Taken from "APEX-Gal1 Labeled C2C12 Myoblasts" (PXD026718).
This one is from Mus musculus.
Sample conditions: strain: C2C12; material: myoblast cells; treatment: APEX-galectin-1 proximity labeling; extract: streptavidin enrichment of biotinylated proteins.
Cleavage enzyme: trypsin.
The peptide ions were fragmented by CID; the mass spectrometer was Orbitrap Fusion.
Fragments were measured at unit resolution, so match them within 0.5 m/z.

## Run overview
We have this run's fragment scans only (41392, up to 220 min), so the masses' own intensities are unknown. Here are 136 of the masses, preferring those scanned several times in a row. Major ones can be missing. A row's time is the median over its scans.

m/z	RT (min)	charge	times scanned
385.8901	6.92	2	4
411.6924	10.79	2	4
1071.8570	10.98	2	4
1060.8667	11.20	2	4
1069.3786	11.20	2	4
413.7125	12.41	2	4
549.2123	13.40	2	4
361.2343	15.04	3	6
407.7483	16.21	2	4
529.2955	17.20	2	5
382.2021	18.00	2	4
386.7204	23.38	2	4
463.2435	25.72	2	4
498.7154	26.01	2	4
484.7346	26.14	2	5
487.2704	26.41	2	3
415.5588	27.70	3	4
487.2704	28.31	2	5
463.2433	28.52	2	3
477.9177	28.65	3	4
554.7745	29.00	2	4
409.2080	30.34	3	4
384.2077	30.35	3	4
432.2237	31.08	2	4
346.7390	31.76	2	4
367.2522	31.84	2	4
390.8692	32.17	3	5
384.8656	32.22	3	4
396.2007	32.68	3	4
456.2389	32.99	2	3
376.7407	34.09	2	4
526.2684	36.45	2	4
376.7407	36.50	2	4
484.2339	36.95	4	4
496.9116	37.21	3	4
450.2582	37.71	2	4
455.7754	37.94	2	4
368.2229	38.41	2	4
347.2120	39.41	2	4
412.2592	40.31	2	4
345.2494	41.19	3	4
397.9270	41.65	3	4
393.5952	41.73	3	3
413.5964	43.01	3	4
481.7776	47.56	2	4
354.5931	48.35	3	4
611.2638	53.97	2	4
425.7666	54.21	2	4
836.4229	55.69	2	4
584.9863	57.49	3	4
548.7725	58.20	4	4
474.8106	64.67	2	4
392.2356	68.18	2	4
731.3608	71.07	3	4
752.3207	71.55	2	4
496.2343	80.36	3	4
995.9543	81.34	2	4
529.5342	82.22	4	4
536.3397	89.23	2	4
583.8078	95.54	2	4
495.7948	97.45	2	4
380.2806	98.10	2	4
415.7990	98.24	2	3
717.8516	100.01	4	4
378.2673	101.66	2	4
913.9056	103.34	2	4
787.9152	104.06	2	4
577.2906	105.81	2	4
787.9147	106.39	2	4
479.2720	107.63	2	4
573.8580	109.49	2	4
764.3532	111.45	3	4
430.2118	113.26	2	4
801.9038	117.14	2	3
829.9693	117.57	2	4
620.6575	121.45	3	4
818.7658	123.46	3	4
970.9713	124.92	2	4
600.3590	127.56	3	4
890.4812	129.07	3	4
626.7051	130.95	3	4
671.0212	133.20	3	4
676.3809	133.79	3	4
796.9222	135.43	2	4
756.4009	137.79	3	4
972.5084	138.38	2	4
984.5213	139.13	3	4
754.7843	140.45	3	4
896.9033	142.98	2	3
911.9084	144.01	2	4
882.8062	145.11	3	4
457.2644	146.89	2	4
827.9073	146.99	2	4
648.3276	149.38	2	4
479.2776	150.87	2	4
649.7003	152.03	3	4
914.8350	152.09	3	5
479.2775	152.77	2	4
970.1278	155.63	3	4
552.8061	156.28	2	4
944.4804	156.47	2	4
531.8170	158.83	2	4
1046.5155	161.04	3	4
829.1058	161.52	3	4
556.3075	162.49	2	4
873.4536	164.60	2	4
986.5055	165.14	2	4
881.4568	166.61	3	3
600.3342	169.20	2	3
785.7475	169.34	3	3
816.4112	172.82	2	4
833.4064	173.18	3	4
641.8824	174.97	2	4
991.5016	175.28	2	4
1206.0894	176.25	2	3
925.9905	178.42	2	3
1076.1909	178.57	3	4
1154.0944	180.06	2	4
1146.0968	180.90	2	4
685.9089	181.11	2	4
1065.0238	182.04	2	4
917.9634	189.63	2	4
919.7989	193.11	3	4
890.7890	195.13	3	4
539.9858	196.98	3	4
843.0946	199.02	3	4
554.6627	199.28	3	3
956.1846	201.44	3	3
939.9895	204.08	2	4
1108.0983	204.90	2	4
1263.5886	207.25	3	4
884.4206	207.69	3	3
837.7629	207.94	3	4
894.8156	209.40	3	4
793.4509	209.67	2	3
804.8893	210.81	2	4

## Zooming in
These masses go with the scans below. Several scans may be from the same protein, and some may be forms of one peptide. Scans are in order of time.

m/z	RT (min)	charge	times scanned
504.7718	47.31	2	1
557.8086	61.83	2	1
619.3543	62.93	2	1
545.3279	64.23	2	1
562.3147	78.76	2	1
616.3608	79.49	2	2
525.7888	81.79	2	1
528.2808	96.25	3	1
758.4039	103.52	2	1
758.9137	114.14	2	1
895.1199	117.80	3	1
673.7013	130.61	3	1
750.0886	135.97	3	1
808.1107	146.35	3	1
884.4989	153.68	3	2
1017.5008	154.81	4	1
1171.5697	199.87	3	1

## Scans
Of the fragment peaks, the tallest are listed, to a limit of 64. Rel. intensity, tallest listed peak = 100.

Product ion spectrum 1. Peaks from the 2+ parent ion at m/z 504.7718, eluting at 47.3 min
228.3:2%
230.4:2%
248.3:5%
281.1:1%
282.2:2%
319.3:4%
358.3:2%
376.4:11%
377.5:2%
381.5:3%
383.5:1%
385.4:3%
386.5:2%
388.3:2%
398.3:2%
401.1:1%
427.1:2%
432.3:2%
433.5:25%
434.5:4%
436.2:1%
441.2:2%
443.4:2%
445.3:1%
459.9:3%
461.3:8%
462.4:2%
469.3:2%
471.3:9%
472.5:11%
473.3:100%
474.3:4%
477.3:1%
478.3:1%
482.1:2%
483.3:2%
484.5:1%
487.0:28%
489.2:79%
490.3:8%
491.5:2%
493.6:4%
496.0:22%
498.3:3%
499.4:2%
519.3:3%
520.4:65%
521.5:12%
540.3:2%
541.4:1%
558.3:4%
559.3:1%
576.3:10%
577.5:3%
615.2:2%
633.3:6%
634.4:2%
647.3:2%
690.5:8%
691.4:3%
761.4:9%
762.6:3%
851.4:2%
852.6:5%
Sequences that fit:
* SC(+57.02)AGISGK(+229.16) [99%]
Source protein: ER lumen protein-retaining receptor 2 (Kdelr2, Q9CQM2) (or a close relative)
Identified fragments: {"b2": 248.3, "b3": 319.3, "y1": 376.4, "y1 iso1": 377.5, "y2": 433.5, "y2 iso1": 434.5, "y7(2+) or a5": 461.3, "b5-H2O": 471.3, "b5": 489.2, "b5 iso1": 490.3, "precursor-H2O(2+)": 496.0, "y3": 520.4, "y3 iso1": 521.5, "b6-H2O": 558.3, "b6-H2O iso1": 559.3, "b6": 576.3, "b7": 633.3, "b7 iso1": 634.4, "y5": 690.5, "y5 iso1": 691.4, "y6": 761.4, "y6 iso1": 762.6}

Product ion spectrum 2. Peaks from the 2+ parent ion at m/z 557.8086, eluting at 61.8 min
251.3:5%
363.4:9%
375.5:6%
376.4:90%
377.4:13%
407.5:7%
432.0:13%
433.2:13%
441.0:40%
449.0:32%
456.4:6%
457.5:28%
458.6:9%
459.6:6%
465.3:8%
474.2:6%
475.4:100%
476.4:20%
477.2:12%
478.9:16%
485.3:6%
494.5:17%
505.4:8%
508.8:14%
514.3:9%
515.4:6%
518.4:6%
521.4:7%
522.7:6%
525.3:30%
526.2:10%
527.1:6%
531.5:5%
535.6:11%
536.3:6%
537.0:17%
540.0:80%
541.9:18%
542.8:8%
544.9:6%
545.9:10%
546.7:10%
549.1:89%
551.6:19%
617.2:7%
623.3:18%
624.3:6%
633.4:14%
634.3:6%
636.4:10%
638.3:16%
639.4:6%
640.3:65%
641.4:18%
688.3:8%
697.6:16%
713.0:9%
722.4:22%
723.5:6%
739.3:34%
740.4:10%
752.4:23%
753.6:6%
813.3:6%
Sequences that fit:
* AYQNYVK(+229.16) [99%]
Source protein: Neprilysin (Mme, Q61391)
Identified fragments: {"y1": 376.4, "y1 iso1": 377.4, "y5(2+)": 441.0, "y2": 475.4, "y2 iso1": 476.4, "precursor-H2O(2+)": 549.1, "b5-NH3": 623.3, "b5-NH3 iso1": 624.3, "y3": 638.3, "y3 iso1": 639.4, "b5": 640.3, "b5 iso1": 641.4, "b6-NH3": 722.4, "b6-NH3 iso1": 723.5, "b6": 739.3, "b6 iso1": 740.4, "y4": 752.4, "y4 iso1": 753.6}

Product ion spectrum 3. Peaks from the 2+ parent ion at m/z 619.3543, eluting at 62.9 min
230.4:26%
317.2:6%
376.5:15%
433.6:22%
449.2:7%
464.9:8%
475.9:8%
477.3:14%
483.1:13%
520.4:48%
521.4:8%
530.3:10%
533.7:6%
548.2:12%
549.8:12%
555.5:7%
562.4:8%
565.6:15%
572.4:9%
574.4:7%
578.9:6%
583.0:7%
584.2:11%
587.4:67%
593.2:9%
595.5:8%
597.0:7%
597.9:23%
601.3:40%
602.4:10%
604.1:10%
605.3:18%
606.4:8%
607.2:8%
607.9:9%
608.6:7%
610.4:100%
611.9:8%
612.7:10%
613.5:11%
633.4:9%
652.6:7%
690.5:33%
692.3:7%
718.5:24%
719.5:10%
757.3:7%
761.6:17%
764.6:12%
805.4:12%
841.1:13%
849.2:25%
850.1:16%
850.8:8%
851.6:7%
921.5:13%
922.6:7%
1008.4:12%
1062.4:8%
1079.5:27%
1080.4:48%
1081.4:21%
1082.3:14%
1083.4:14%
Relative to scan 1, the neutral mass is about 229.16 Da heavier. Shared peaks include that scan's y3, y5 and y6. Shifted by that mass: that scan's b2 to 477.3, b3 to 548.2, b5 to 718.5, b6 to 805.4.
Sequences that fit:
* (+229.16)-SC(+57.02)AGISGK(+229.16) [99%]
Source protein: ER lumen protein-retaining receptor 2 (Kdelr2, Q9CQM2) (or a close relative)
Identified fragments: {"a2": 449.2, "b2": 477.3, "y3": 520.4, "y3 iso1": 521.4, "b3-H2O": 530.3, "b3": 548.2, "b4-H2O": 587.4, "b4": 605.3, "b4 iso1": 606.4, "precursor-H2O(2+)": 610.4, "y4": 633.4, "y5": 690.5, "b5": 718.5, "b5 iso1": 719.5, "y6": 761.6, "b6": 805.4, "y7": 921.5, "y7 iso1": 922.6}

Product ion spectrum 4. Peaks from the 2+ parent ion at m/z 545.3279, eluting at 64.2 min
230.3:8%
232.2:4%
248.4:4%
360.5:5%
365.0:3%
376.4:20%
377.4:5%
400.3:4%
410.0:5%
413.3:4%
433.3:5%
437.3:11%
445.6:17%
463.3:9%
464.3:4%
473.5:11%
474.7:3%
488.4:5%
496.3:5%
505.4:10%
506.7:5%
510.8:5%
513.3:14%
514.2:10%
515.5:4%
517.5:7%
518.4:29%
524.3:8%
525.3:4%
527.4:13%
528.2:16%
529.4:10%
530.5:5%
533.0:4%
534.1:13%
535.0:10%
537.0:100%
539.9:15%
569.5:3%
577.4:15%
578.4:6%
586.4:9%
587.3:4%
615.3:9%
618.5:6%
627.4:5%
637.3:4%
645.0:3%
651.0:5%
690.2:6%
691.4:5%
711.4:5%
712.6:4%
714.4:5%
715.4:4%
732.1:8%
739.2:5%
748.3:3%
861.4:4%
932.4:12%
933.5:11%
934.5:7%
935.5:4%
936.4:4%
Sequences that fit:
* SIAQLNSK(+229.16) [99%]
Source protein: Neprilysin (Mme, Q61391)
Identified fragments: {"y1": 376.4, "y1 iso1": 377.4, "b4": 400.3, "y6(2+)": 445.6, "y2": 463.3, "b5-NH3": 496.3, "b5": 513.3, "y3": 577.4, "y3 iso1": 578.4, "b6": 627.4, "b7": 714.4}

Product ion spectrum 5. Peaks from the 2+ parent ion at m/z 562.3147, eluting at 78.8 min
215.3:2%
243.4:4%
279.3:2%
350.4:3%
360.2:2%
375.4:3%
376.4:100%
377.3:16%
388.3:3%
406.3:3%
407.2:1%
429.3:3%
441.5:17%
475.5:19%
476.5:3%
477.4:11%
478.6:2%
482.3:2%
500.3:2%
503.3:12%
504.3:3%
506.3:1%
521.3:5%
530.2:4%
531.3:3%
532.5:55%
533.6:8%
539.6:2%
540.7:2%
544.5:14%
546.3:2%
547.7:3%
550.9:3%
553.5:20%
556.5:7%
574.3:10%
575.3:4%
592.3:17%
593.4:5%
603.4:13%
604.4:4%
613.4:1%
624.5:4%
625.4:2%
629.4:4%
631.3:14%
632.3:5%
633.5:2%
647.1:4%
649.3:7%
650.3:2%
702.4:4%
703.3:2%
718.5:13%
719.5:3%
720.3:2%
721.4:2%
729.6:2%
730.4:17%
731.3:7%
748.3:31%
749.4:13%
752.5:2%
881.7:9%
Sequences that fit:
* ELYDAGVK(+229.16) [99%]
Source protein: Annexin A2 (Anxa2, P07356)
Identified fragments: {"a2": 215.3, "b2": 243.4, "y1": 376.4, "y1 iso1": 377.3, "b3-H2O": 388.3, "b3": 406.3, "y6(2+)": 441.5, "y2": 475.5, "y2 iso1": 476.5, "b4-H2O": 503.3, "b4-H2O iso1": 504.3, "b4": 521.3, "y3": 532.5, "y3 iso1": 533.6, "precursor-H2O(2+)": 553.5, "b5-H2O": 574.3, "b5-H2O iso1": 575.3, "b5": 592.3, "b5 iso1": 593.4, "y4": 603.4, "y4 iso1": 604.4, "b6-H2O": 631.3, "b6-H2O iso1": 632.3, "b6": 649.3, "b6 iso1": 650.3, "y5": 718.5, "y5 iso1": 719.5, "b7-H2O": 730.4, "b7-H2O iso1": 731.3, "b7": 748.3, "b7 iso1": 749.4, "y6": 881.7}

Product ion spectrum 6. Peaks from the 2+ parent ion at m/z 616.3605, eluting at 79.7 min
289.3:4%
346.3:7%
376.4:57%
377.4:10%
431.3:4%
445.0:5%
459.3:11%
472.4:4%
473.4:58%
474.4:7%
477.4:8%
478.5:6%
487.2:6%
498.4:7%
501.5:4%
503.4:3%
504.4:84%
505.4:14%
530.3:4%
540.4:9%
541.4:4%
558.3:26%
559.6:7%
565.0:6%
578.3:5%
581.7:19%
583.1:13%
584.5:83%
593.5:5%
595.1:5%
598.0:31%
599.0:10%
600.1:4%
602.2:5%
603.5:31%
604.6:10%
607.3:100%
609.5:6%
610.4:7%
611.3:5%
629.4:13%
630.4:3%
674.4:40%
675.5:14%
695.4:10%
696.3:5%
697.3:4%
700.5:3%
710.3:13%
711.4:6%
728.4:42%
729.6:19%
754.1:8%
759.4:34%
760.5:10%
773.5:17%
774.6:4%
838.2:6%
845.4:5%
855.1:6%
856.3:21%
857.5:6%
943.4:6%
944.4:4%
Sequences that fit:
* TEDIVAVQK(+229.16) [99%]
Source protein: Neprilysin (Mme, Q61391)
Identified fragments: {"b3": 346.3, "y1": 376.4, "y1 iso1": 377.4, "a4": 431.3, "b4": 459.3, "y2": 504.4, "y2 iso1": 505.4, "b5-H2O": 540.4, "b5-H2O iso1": 541.4, "b5": 558.3, "y3": 603.5, "y3 iso1": 604.6, "precursor-H2O(2+)": 607.3, "b6": 629.4, "b6 iso1": 630.4, "y4": 674.4, "y4 iso1": 675.5, "a7": 700.5, "b7": 728.4, "y5": 773.5, "y5 iso1": 774.6}

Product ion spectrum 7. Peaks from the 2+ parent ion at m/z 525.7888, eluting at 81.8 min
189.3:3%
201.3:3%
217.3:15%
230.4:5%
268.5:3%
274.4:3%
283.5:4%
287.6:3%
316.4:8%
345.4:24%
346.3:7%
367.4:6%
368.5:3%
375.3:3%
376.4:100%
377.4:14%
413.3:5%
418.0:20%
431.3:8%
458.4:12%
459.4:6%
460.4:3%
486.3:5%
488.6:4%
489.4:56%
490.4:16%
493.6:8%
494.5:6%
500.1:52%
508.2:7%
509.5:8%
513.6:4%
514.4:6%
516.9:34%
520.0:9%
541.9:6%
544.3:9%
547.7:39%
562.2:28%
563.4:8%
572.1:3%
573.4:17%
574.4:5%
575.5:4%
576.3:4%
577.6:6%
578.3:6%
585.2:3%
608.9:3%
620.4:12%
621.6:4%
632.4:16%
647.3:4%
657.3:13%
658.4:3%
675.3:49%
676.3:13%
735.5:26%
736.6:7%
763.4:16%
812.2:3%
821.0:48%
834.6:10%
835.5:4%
Sequences that fit:
* SEVDMLK(+229.16) [95%]
Source protein: Annexin A2 (Anxa2, P07356)
Identified fragments: {"b2": 217.3, "y1": 376.4, "y1 iso1": 377.4, "b4-H2O": 413.3, "y5(2+)": 418.0, "b4": 431.3, "y2": 489.4, "y2 iso1": 490.4, "precursor-H2O(2+)": 516.9, "b5-H2O": 544.3, "b5": 562.2, "b5 iso1": 563.4, "y3": 620.4, "y3 iso1": 621.6, "a6": 647.3, "b6-H2O": 657.3, "b6-H2O iso1": 658.4, "b6": 675.3, "b6 iso1": 676.3, "y4": 735.5, "y4 iso1": 736.6, "y5": 834.6, "y5 iso1": 835.5}

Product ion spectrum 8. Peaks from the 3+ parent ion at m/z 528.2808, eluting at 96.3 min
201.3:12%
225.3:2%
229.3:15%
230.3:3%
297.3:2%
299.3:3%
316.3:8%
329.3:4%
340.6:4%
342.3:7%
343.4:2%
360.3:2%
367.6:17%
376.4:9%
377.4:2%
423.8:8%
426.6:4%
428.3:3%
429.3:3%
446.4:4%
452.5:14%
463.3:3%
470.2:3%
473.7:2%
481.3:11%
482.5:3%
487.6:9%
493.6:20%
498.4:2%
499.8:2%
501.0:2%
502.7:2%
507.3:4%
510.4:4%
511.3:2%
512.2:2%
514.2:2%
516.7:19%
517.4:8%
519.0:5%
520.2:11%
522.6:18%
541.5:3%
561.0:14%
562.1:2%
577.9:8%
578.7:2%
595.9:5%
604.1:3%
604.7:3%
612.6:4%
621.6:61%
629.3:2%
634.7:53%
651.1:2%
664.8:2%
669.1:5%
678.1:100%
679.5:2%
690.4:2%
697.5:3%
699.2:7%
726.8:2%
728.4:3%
Sequences that fit:
* DIISDTSGDFRK(+229.16) [99%]
Source protein: Annexin A2 (Anxa2, P07356)
Identified fragments: {"a2": 201.3, "b2": 229.3, "b3": 342.3, "y1": 376.4, "y1 iso1": 377.4, "b4": 429.3, "b10-H2O(2+)": 517.4, "precursor-H2O(3+)": 522.6, "y8(2+)": 577.9, "y9(2+)": 621.6, "y10(2+)": 678.1, "y3": 679.5}

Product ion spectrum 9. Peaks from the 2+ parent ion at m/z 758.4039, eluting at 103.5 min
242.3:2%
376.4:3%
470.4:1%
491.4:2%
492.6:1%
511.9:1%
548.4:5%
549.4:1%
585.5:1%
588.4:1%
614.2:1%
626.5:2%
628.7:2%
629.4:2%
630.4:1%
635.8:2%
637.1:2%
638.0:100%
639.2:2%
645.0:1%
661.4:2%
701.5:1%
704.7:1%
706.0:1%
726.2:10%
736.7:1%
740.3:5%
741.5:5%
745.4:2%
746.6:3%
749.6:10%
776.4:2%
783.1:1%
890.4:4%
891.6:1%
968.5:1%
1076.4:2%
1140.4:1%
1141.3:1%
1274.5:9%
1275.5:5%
Sequences that fit:
* LQPTWNDLGDK(+229.16) [99%]
Source protein: Thioredoxin domain-containing protein 5 (Txndc5, Q91W90)
Identified fragments: {"y1": 376.4, "y3": 548.4, "y3 iso1": 549.4, "b5": 626.5, "y9-H2O(2+)": 628.7, "y9(2+)": 638.0, "y4": 661.4, "b6": 740.3, "precursor-H2O(2+)": 749.6, "y6": 890.4, "y6 iso1": 891.6, "y9": 1274.5, "y9 iso1": 1275.5}

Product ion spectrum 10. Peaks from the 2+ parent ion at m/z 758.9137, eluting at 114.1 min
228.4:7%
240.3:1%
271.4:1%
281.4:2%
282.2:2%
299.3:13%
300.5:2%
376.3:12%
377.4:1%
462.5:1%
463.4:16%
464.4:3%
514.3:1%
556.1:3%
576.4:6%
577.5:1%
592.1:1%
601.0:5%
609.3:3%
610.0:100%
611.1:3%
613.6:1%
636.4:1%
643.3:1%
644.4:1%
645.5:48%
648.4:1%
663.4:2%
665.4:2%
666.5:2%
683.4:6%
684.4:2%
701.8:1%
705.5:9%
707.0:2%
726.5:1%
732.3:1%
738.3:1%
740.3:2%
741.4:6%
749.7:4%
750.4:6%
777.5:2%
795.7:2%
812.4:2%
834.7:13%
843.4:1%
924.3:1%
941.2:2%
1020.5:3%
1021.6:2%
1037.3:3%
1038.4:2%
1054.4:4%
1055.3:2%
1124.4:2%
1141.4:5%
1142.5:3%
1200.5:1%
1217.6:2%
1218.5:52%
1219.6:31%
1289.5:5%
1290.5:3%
Sequences that fit:
* NLAPTWEELSK(+229.16) [99%]
Source protein: Thioredoxin domain-containing protein 5 (Txndc5, Q91W90)
Identified fragments: {"b2": 228.4, "b3": 299.3, "y1": 376.3, "y1 iso1": 377.4, "y2": 463.4, "y2 iso1": 464.4, "y3": 576.4, "y3 iso1": 577.5, "y8-H2O(2+)": 601.0, "y8(2+)": 610.0, "y9(2+)": 645.5, "b6-NH3": 666.5, "b6": 683.4, "b6 iso1": 684.4, "y4": 705.5, "b7": 812.4, "y5": 834.7, "y6": 1020.5, "y6 iso1": 1021.6, "b9": 1054.4, "b9 iso1": 1055.3, "y8": 1218.5, "y8 iso1": 1219.6}

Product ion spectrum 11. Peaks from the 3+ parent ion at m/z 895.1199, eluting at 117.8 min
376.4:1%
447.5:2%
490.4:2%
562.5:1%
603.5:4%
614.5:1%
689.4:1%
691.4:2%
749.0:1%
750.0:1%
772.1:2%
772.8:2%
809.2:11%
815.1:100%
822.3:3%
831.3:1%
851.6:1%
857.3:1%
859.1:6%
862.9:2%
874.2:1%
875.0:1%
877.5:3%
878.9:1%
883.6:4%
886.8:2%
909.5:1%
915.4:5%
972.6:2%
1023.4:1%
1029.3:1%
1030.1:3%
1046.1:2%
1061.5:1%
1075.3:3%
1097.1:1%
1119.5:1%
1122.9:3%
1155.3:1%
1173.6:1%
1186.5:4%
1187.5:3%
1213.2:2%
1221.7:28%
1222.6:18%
Sequences that fit:
* LQPTWNDLGDK(+229.16)YNSMEDAK(+229.16) [99%]
Source protein: Thioredoxin domain-containing protein 5 (Txndc5, Q91W90)
Identified fragments: {"y2": 447.5, "y4": 691.4, "y9(2+)": 772.8, "y17-NH3(3+) or y17-H2O(3+)": 809.2, "y17(3+)": 815.1, "y5": 822.3, "y12(2+)": 915.4, "y15(2+)": 1122.9, "y8": 1186.5, "y8 iso1": 1187.5, "y17(2+)": 1221.7}

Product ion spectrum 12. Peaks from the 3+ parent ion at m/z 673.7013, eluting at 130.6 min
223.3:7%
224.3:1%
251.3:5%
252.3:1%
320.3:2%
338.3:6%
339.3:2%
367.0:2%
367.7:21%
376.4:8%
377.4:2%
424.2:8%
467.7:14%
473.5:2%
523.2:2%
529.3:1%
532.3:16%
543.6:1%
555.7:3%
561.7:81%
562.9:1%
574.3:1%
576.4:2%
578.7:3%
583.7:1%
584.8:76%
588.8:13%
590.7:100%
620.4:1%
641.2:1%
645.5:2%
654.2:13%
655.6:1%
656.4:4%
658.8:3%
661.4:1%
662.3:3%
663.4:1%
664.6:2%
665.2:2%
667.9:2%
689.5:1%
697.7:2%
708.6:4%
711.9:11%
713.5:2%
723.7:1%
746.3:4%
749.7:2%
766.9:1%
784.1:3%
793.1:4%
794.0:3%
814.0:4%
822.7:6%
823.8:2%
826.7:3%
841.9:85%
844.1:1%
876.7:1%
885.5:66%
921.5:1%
Sequences that fit:
* SYSPYDMLESIK(+229.16)K(+229.16) [99%]
Source protein: Annexin A2 (Anxa2, P07356)
Identified fragments: {"a2": 223.3, "b2": 251.3, "b3": 338.3, "y2(2+)": 367.7, "y1": 376.4, "y1 iso1": 377.4, "y4(2+)": 467.7, "y5(2+)": 532.3, "y10(3+)": 561.7, "y6(2+)": 588.8, "y11(3+)": 590.7, "y7(2+)": 654.2, "y8(2+)": 711.9, "y9(2+)": 793.1, "b12(2+)": 822.7, "y10(2+)": 841.9, "y11(2+)": 885.5}

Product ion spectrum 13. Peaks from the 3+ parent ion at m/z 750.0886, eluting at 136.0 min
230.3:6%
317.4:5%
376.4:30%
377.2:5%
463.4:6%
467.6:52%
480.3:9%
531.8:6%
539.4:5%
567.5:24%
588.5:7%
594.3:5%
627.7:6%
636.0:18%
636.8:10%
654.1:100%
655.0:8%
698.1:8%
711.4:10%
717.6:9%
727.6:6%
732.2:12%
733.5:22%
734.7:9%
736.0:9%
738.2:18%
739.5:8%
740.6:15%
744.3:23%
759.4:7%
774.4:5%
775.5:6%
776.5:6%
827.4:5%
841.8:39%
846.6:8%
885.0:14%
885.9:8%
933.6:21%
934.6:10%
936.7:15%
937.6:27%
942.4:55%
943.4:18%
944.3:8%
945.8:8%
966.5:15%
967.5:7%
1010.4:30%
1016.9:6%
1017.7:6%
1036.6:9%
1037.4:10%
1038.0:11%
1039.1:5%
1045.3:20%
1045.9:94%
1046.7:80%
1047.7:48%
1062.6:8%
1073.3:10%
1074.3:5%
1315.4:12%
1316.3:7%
Compared with scan 12, this peptide measures about 229.16 Da heavier. The peaks in common include scan 12's y1, y4(2+), y5(2+), y6(2+), y7(2+) and y10(2+). Moved by the same mass: that scan's b2 to 480.3, b3 to 567.5.
Sequences that fit:
* (+229.16)-SYSPYDMLESIK(+229.16)K(+229.16) [99%]
Source protein: Annexin A2 (Anxa2, P07356)
Identified fragments: {"b1": 317.4, "y1": 376.4, "y1 iso1": 377.2, "y4(2+)": 467.6, "b2": 480.3, "y5(2+)": 531.8, "a3": 539.4, "b3": 567.5, "y6(2+)": 588.5, "y7(2+)": 654.1, "y8(2+)": 711.4, "y2": 733.5, "y2 iso1": 734.7, "precursor-H2O(3+)": 744.3, "b5": 827.4, "y10(2+)": 841.8, "y3": 846.6, "y11(2+)": 885.0, "y4": 933.6, "y4 iso1": 934.6, "b6": 942.4, "b6 iso1": 943.4, "y12(2+)": 966.5, "y5": 1062.6, "b7": 1073.3, "b7 iso1": 1074.3, "b9": 1315.4, "b9 iso1": 1316.3}

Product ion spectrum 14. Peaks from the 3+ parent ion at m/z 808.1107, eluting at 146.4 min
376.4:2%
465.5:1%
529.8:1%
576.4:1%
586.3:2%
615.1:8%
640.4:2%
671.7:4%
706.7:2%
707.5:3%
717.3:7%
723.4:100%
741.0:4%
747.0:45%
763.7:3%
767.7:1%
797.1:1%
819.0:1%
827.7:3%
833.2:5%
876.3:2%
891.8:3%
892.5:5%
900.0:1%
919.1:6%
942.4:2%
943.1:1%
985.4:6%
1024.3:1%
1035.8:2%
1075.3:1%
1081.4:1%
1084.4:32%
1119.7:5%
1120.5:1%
Sequences that fit:
* ALAPTWEQLALGLEHSETVK(+229.16) [99%]
Source protein: Thioredoxin domain-containing protein 5 (Txndc5, Q91W90)
Identified fragments: {"y1": 376.4, "y9(2+)": 615.1, "y10(2+)": 671.7, "y17(3+)": 723.4, "y18(3+)": 747.0, "y12(2+)": 763.7, "y13(2+)": 827.7, "y15(2+)": 985.4, "y16(2+)": 1035.8, "y17(2+)": 1084.4, "y18(2+)": 1119.7}

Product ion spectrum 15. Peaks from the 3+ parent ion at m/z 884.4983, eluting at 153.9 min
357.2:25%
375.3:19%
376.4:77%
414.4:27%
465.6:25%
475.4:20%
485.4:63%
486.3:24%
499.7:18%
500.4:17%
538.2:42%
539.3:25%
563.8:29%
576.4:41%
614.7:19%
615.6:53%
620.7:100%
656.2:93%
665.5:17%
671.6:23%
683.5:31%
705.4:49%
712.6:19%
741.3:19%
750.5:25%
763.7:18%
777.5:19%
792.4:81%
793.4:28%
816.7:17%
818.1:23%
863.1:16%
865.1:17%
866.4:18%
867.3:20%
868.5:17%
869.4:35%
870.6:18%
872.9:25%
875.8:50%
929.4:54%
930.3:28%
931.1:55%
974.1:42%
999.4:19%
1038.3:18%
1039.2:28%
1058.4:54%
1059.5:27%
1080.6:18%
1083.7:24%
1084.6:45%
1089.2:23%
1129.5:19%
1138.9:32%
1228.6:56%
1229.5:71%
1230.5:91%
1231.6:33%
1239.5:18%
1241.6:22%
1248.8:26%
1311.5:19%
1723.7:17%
Compared with scan 14, this peptide measures about 229.16 Da heavier. Recurring here: scan 14's y1, y10(2+), y12(2+) and y17(2+).
Sequences that fit:
* (+229.16)-ALAPTWEQLALGLEHSETVK(+229.16) [99%]
Source protein: Thioredoxin domain-containing protein 5 (Txndc5, Q91W90)
Identified fragments: {"y1": 376.4, "b2": 414.4, "y6(2+) or y11-H2O(3+)": 465.6, "y2": 475.4, "b3": 485.4, "b3 iso1": 486.3, "y3": 576.4, "b10(2+)": 656.2, "b5-H2O": 665.5, "y10(2+)": 671.6, "b5": 683.5, "y4": 705.4, "b11(2+)": 712.6, "y12(2+)": 763.7, "y5": 792.4, "y5 iso1": 793.4, "b6": 869.4, "b6 iso1": 870.6, "y6": 929.4, "y6 iso1": 930.3, "b16(2+)": 974.1, "y7": 1058.4, "y7 iso1": 1059.5, "y17(2+)": 1084.6, "b18(2+)": 1089.2, "b19-H2O(2+)": 1129.5, "b19(2+)": 1138.9, "y9": 1228.6, "b9": 1239.5}

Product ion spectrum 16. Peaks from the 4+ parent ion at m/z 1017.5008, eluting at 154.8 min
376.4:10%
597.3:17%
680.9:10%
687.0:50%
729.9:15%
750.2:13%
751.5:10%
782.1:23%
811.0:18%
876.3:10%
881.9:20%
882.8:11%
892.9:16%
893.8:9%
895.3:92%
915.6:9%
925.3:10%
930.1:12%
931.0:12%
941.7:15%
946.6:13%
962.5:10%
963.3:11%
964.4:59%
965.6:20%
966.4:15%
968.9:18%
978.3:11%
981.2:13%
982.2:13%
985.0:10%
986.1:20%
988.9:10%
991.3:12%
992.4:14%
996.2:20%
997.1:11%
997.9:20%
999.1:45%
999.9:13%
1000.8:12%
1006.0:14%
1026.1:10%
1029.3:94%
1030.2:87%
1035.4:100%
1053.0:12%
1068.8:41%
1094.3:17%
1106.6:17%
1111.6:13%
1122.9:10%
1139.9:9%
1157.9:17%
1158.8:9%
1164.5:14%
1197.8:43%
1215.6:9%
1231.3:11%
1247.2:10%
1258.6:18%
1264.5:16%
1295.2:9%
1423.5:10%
Sequences that fit:
* DFETLENWM(+15.99)LQTLNEEPATPEPEAEPPRAPELK(+229.16) [90%]
Source protein: Thioredoxin domain-containing protein 5 (Txndc5, Q91W90)
Identified fragments: {"y1": 376.4, "y17(3+)": 687.0, "y18(3+)": 729.9, "y12(2+)": 782.1, "y20(3+)": 811.0, "y14(2+)": 895.3, "y16(2+)": 981.2, "y17(2+)": 1029.3, "b8": 1035.4, "y18(2+)": 1094.3, "b19(2+)": 1139.9, "b9-H2O": 1164.5, "y20(2+)": 1215.6, "b11": 1423.5}

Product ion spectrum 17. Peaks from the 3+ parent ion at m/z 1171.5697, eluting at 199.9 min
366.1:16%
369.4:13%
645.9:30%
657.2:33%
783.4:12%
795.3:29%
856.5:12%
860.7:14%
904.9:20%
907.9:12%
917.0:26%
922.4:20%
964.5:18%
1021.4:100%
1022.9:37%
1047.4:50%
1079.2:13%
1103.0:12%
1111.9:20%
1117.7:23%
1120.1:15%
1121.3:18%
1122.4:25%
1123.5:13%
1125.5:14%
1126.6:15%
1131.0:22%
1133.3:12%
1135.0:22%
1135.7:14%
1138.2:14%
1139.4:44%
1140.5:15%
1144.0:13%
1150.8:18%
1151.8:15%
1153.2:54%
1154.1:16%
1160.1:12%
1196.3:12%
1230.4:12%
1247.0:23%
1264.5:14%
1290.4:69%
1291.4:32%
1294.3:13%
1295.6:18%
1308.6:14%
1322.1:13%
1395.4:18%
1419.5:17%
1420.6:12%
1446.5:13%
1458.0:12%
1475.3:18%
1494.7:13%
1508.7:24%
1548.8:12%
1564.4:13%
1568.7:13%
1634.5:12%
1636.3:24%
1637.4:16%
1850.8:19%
Sequences that fit:
* (+229.16)-DFETLENWMLQTLNEEPATPEPEAEPPR [90%]
Source protein: Thioredoxin domain-containing protein 5 (Txndc5, Q91W90)
Identified fragments: {"y12(2+)": 645.9, "y7": 795.3, "b6": 964.5, "y9": 1021.4, "b15(2+)": 1047.4, "b16-H2O(2+)": 1103.0, "b16(2+)": 1111.9, "y10": 1122.4, "y10 iso1": 1123.5, "y20(2+)": 1125.5, "b18(2+)": 1196.3, "b19(2+)": 1247.0, "b8": 1264.5, "y12": 1290.4, "y12 iso1": 1291.4, "b20(2+)": 1295.6, "b9": 1395.4, "y13": 1419.5, "y13 iso1": 1420.6, "y25(2+)": 1446.5, "b10": 1508.7, "b13": 1850.8}

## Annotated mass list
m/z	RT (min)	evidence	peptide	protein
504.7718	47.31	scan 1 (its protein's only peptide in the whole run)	SC(+57.02)AGISGK(+229.16)	Kdelr2 (or a close relative) (rests on one peptide)
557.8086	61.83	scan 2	AYQNYVK(+229.16)	Mme
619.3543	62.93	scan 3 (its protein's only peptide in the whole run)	(+229.16)-SC(+57.02)AGISGK(+229.16)	Kdelr2 (or a close relative) (rests on one peptide)
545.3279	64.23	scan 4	SIAQLNSK(+229.16)	Mme
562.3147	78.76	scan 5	ELYDAGVK(+229.16)	Anxa2
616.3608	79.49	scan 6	TEDIVAVQK(+229.16)	Mme
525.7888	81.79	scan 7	SEVDMLK(+229.16)	Anxa2
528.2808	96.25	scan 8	DIISDTSGDFRK(+229.16)	Anxa2
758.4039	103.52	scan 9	LQPTWNDLGDK(+229.16)	Txndc5
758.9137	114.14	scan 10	NLAPTWEELSK(+229.16)	Txndc5
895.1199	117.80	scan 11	LQPTWNDLGDK(+229.16)YNSMEDAK(+229.16)	Txndc5
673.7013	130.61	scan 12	SYSPYDMLESIK(+229.16)K(+229.16)	Anxa2
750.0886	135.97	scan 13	(+229.16)-SYSPYDMLESIK(+229.16)K(+229.16)	Anxa2
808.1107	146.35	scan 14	ALAPTWEQLALGLEHSETVK(+229.16)	Txndc5
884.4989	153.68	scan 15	(+229.16)-ALAPTWEQLALGLEHSETVK(+229.16)	Txndc5
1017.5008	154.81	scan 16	DFETLENWM(+15.99)LQTLNEEPATPEPEAEPPRAPELK(+229.16)	Txndc5
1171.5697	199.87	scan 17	(+229.16)-DFETLENWMLQTLNEEPATPEPEAEPPR	Txndc5

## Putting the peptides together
- Scans 2, 4 and 6: 3 peptides of Neprilysin (Mme, Q61391). These scans cover residues 127-135, 187-194 and 661-667 of its 750 residues.
- Scans 5, 7, 8, 12 and 13: 4 peptides of Annexin A2 (Anxa2, P07356). These scans cover residues 158-169, 197-204, 234-246 and 296-302 of its 339 residues.
- Scans 9, 10, 11, 14, 15, 16 and 17: 6 peptides of Thioredoxin domain-containing protein 5 (Txndc5, Q91W90). These scans cover residues 81-99, 142-174, 208-227 and 340-350 of its 417 residues.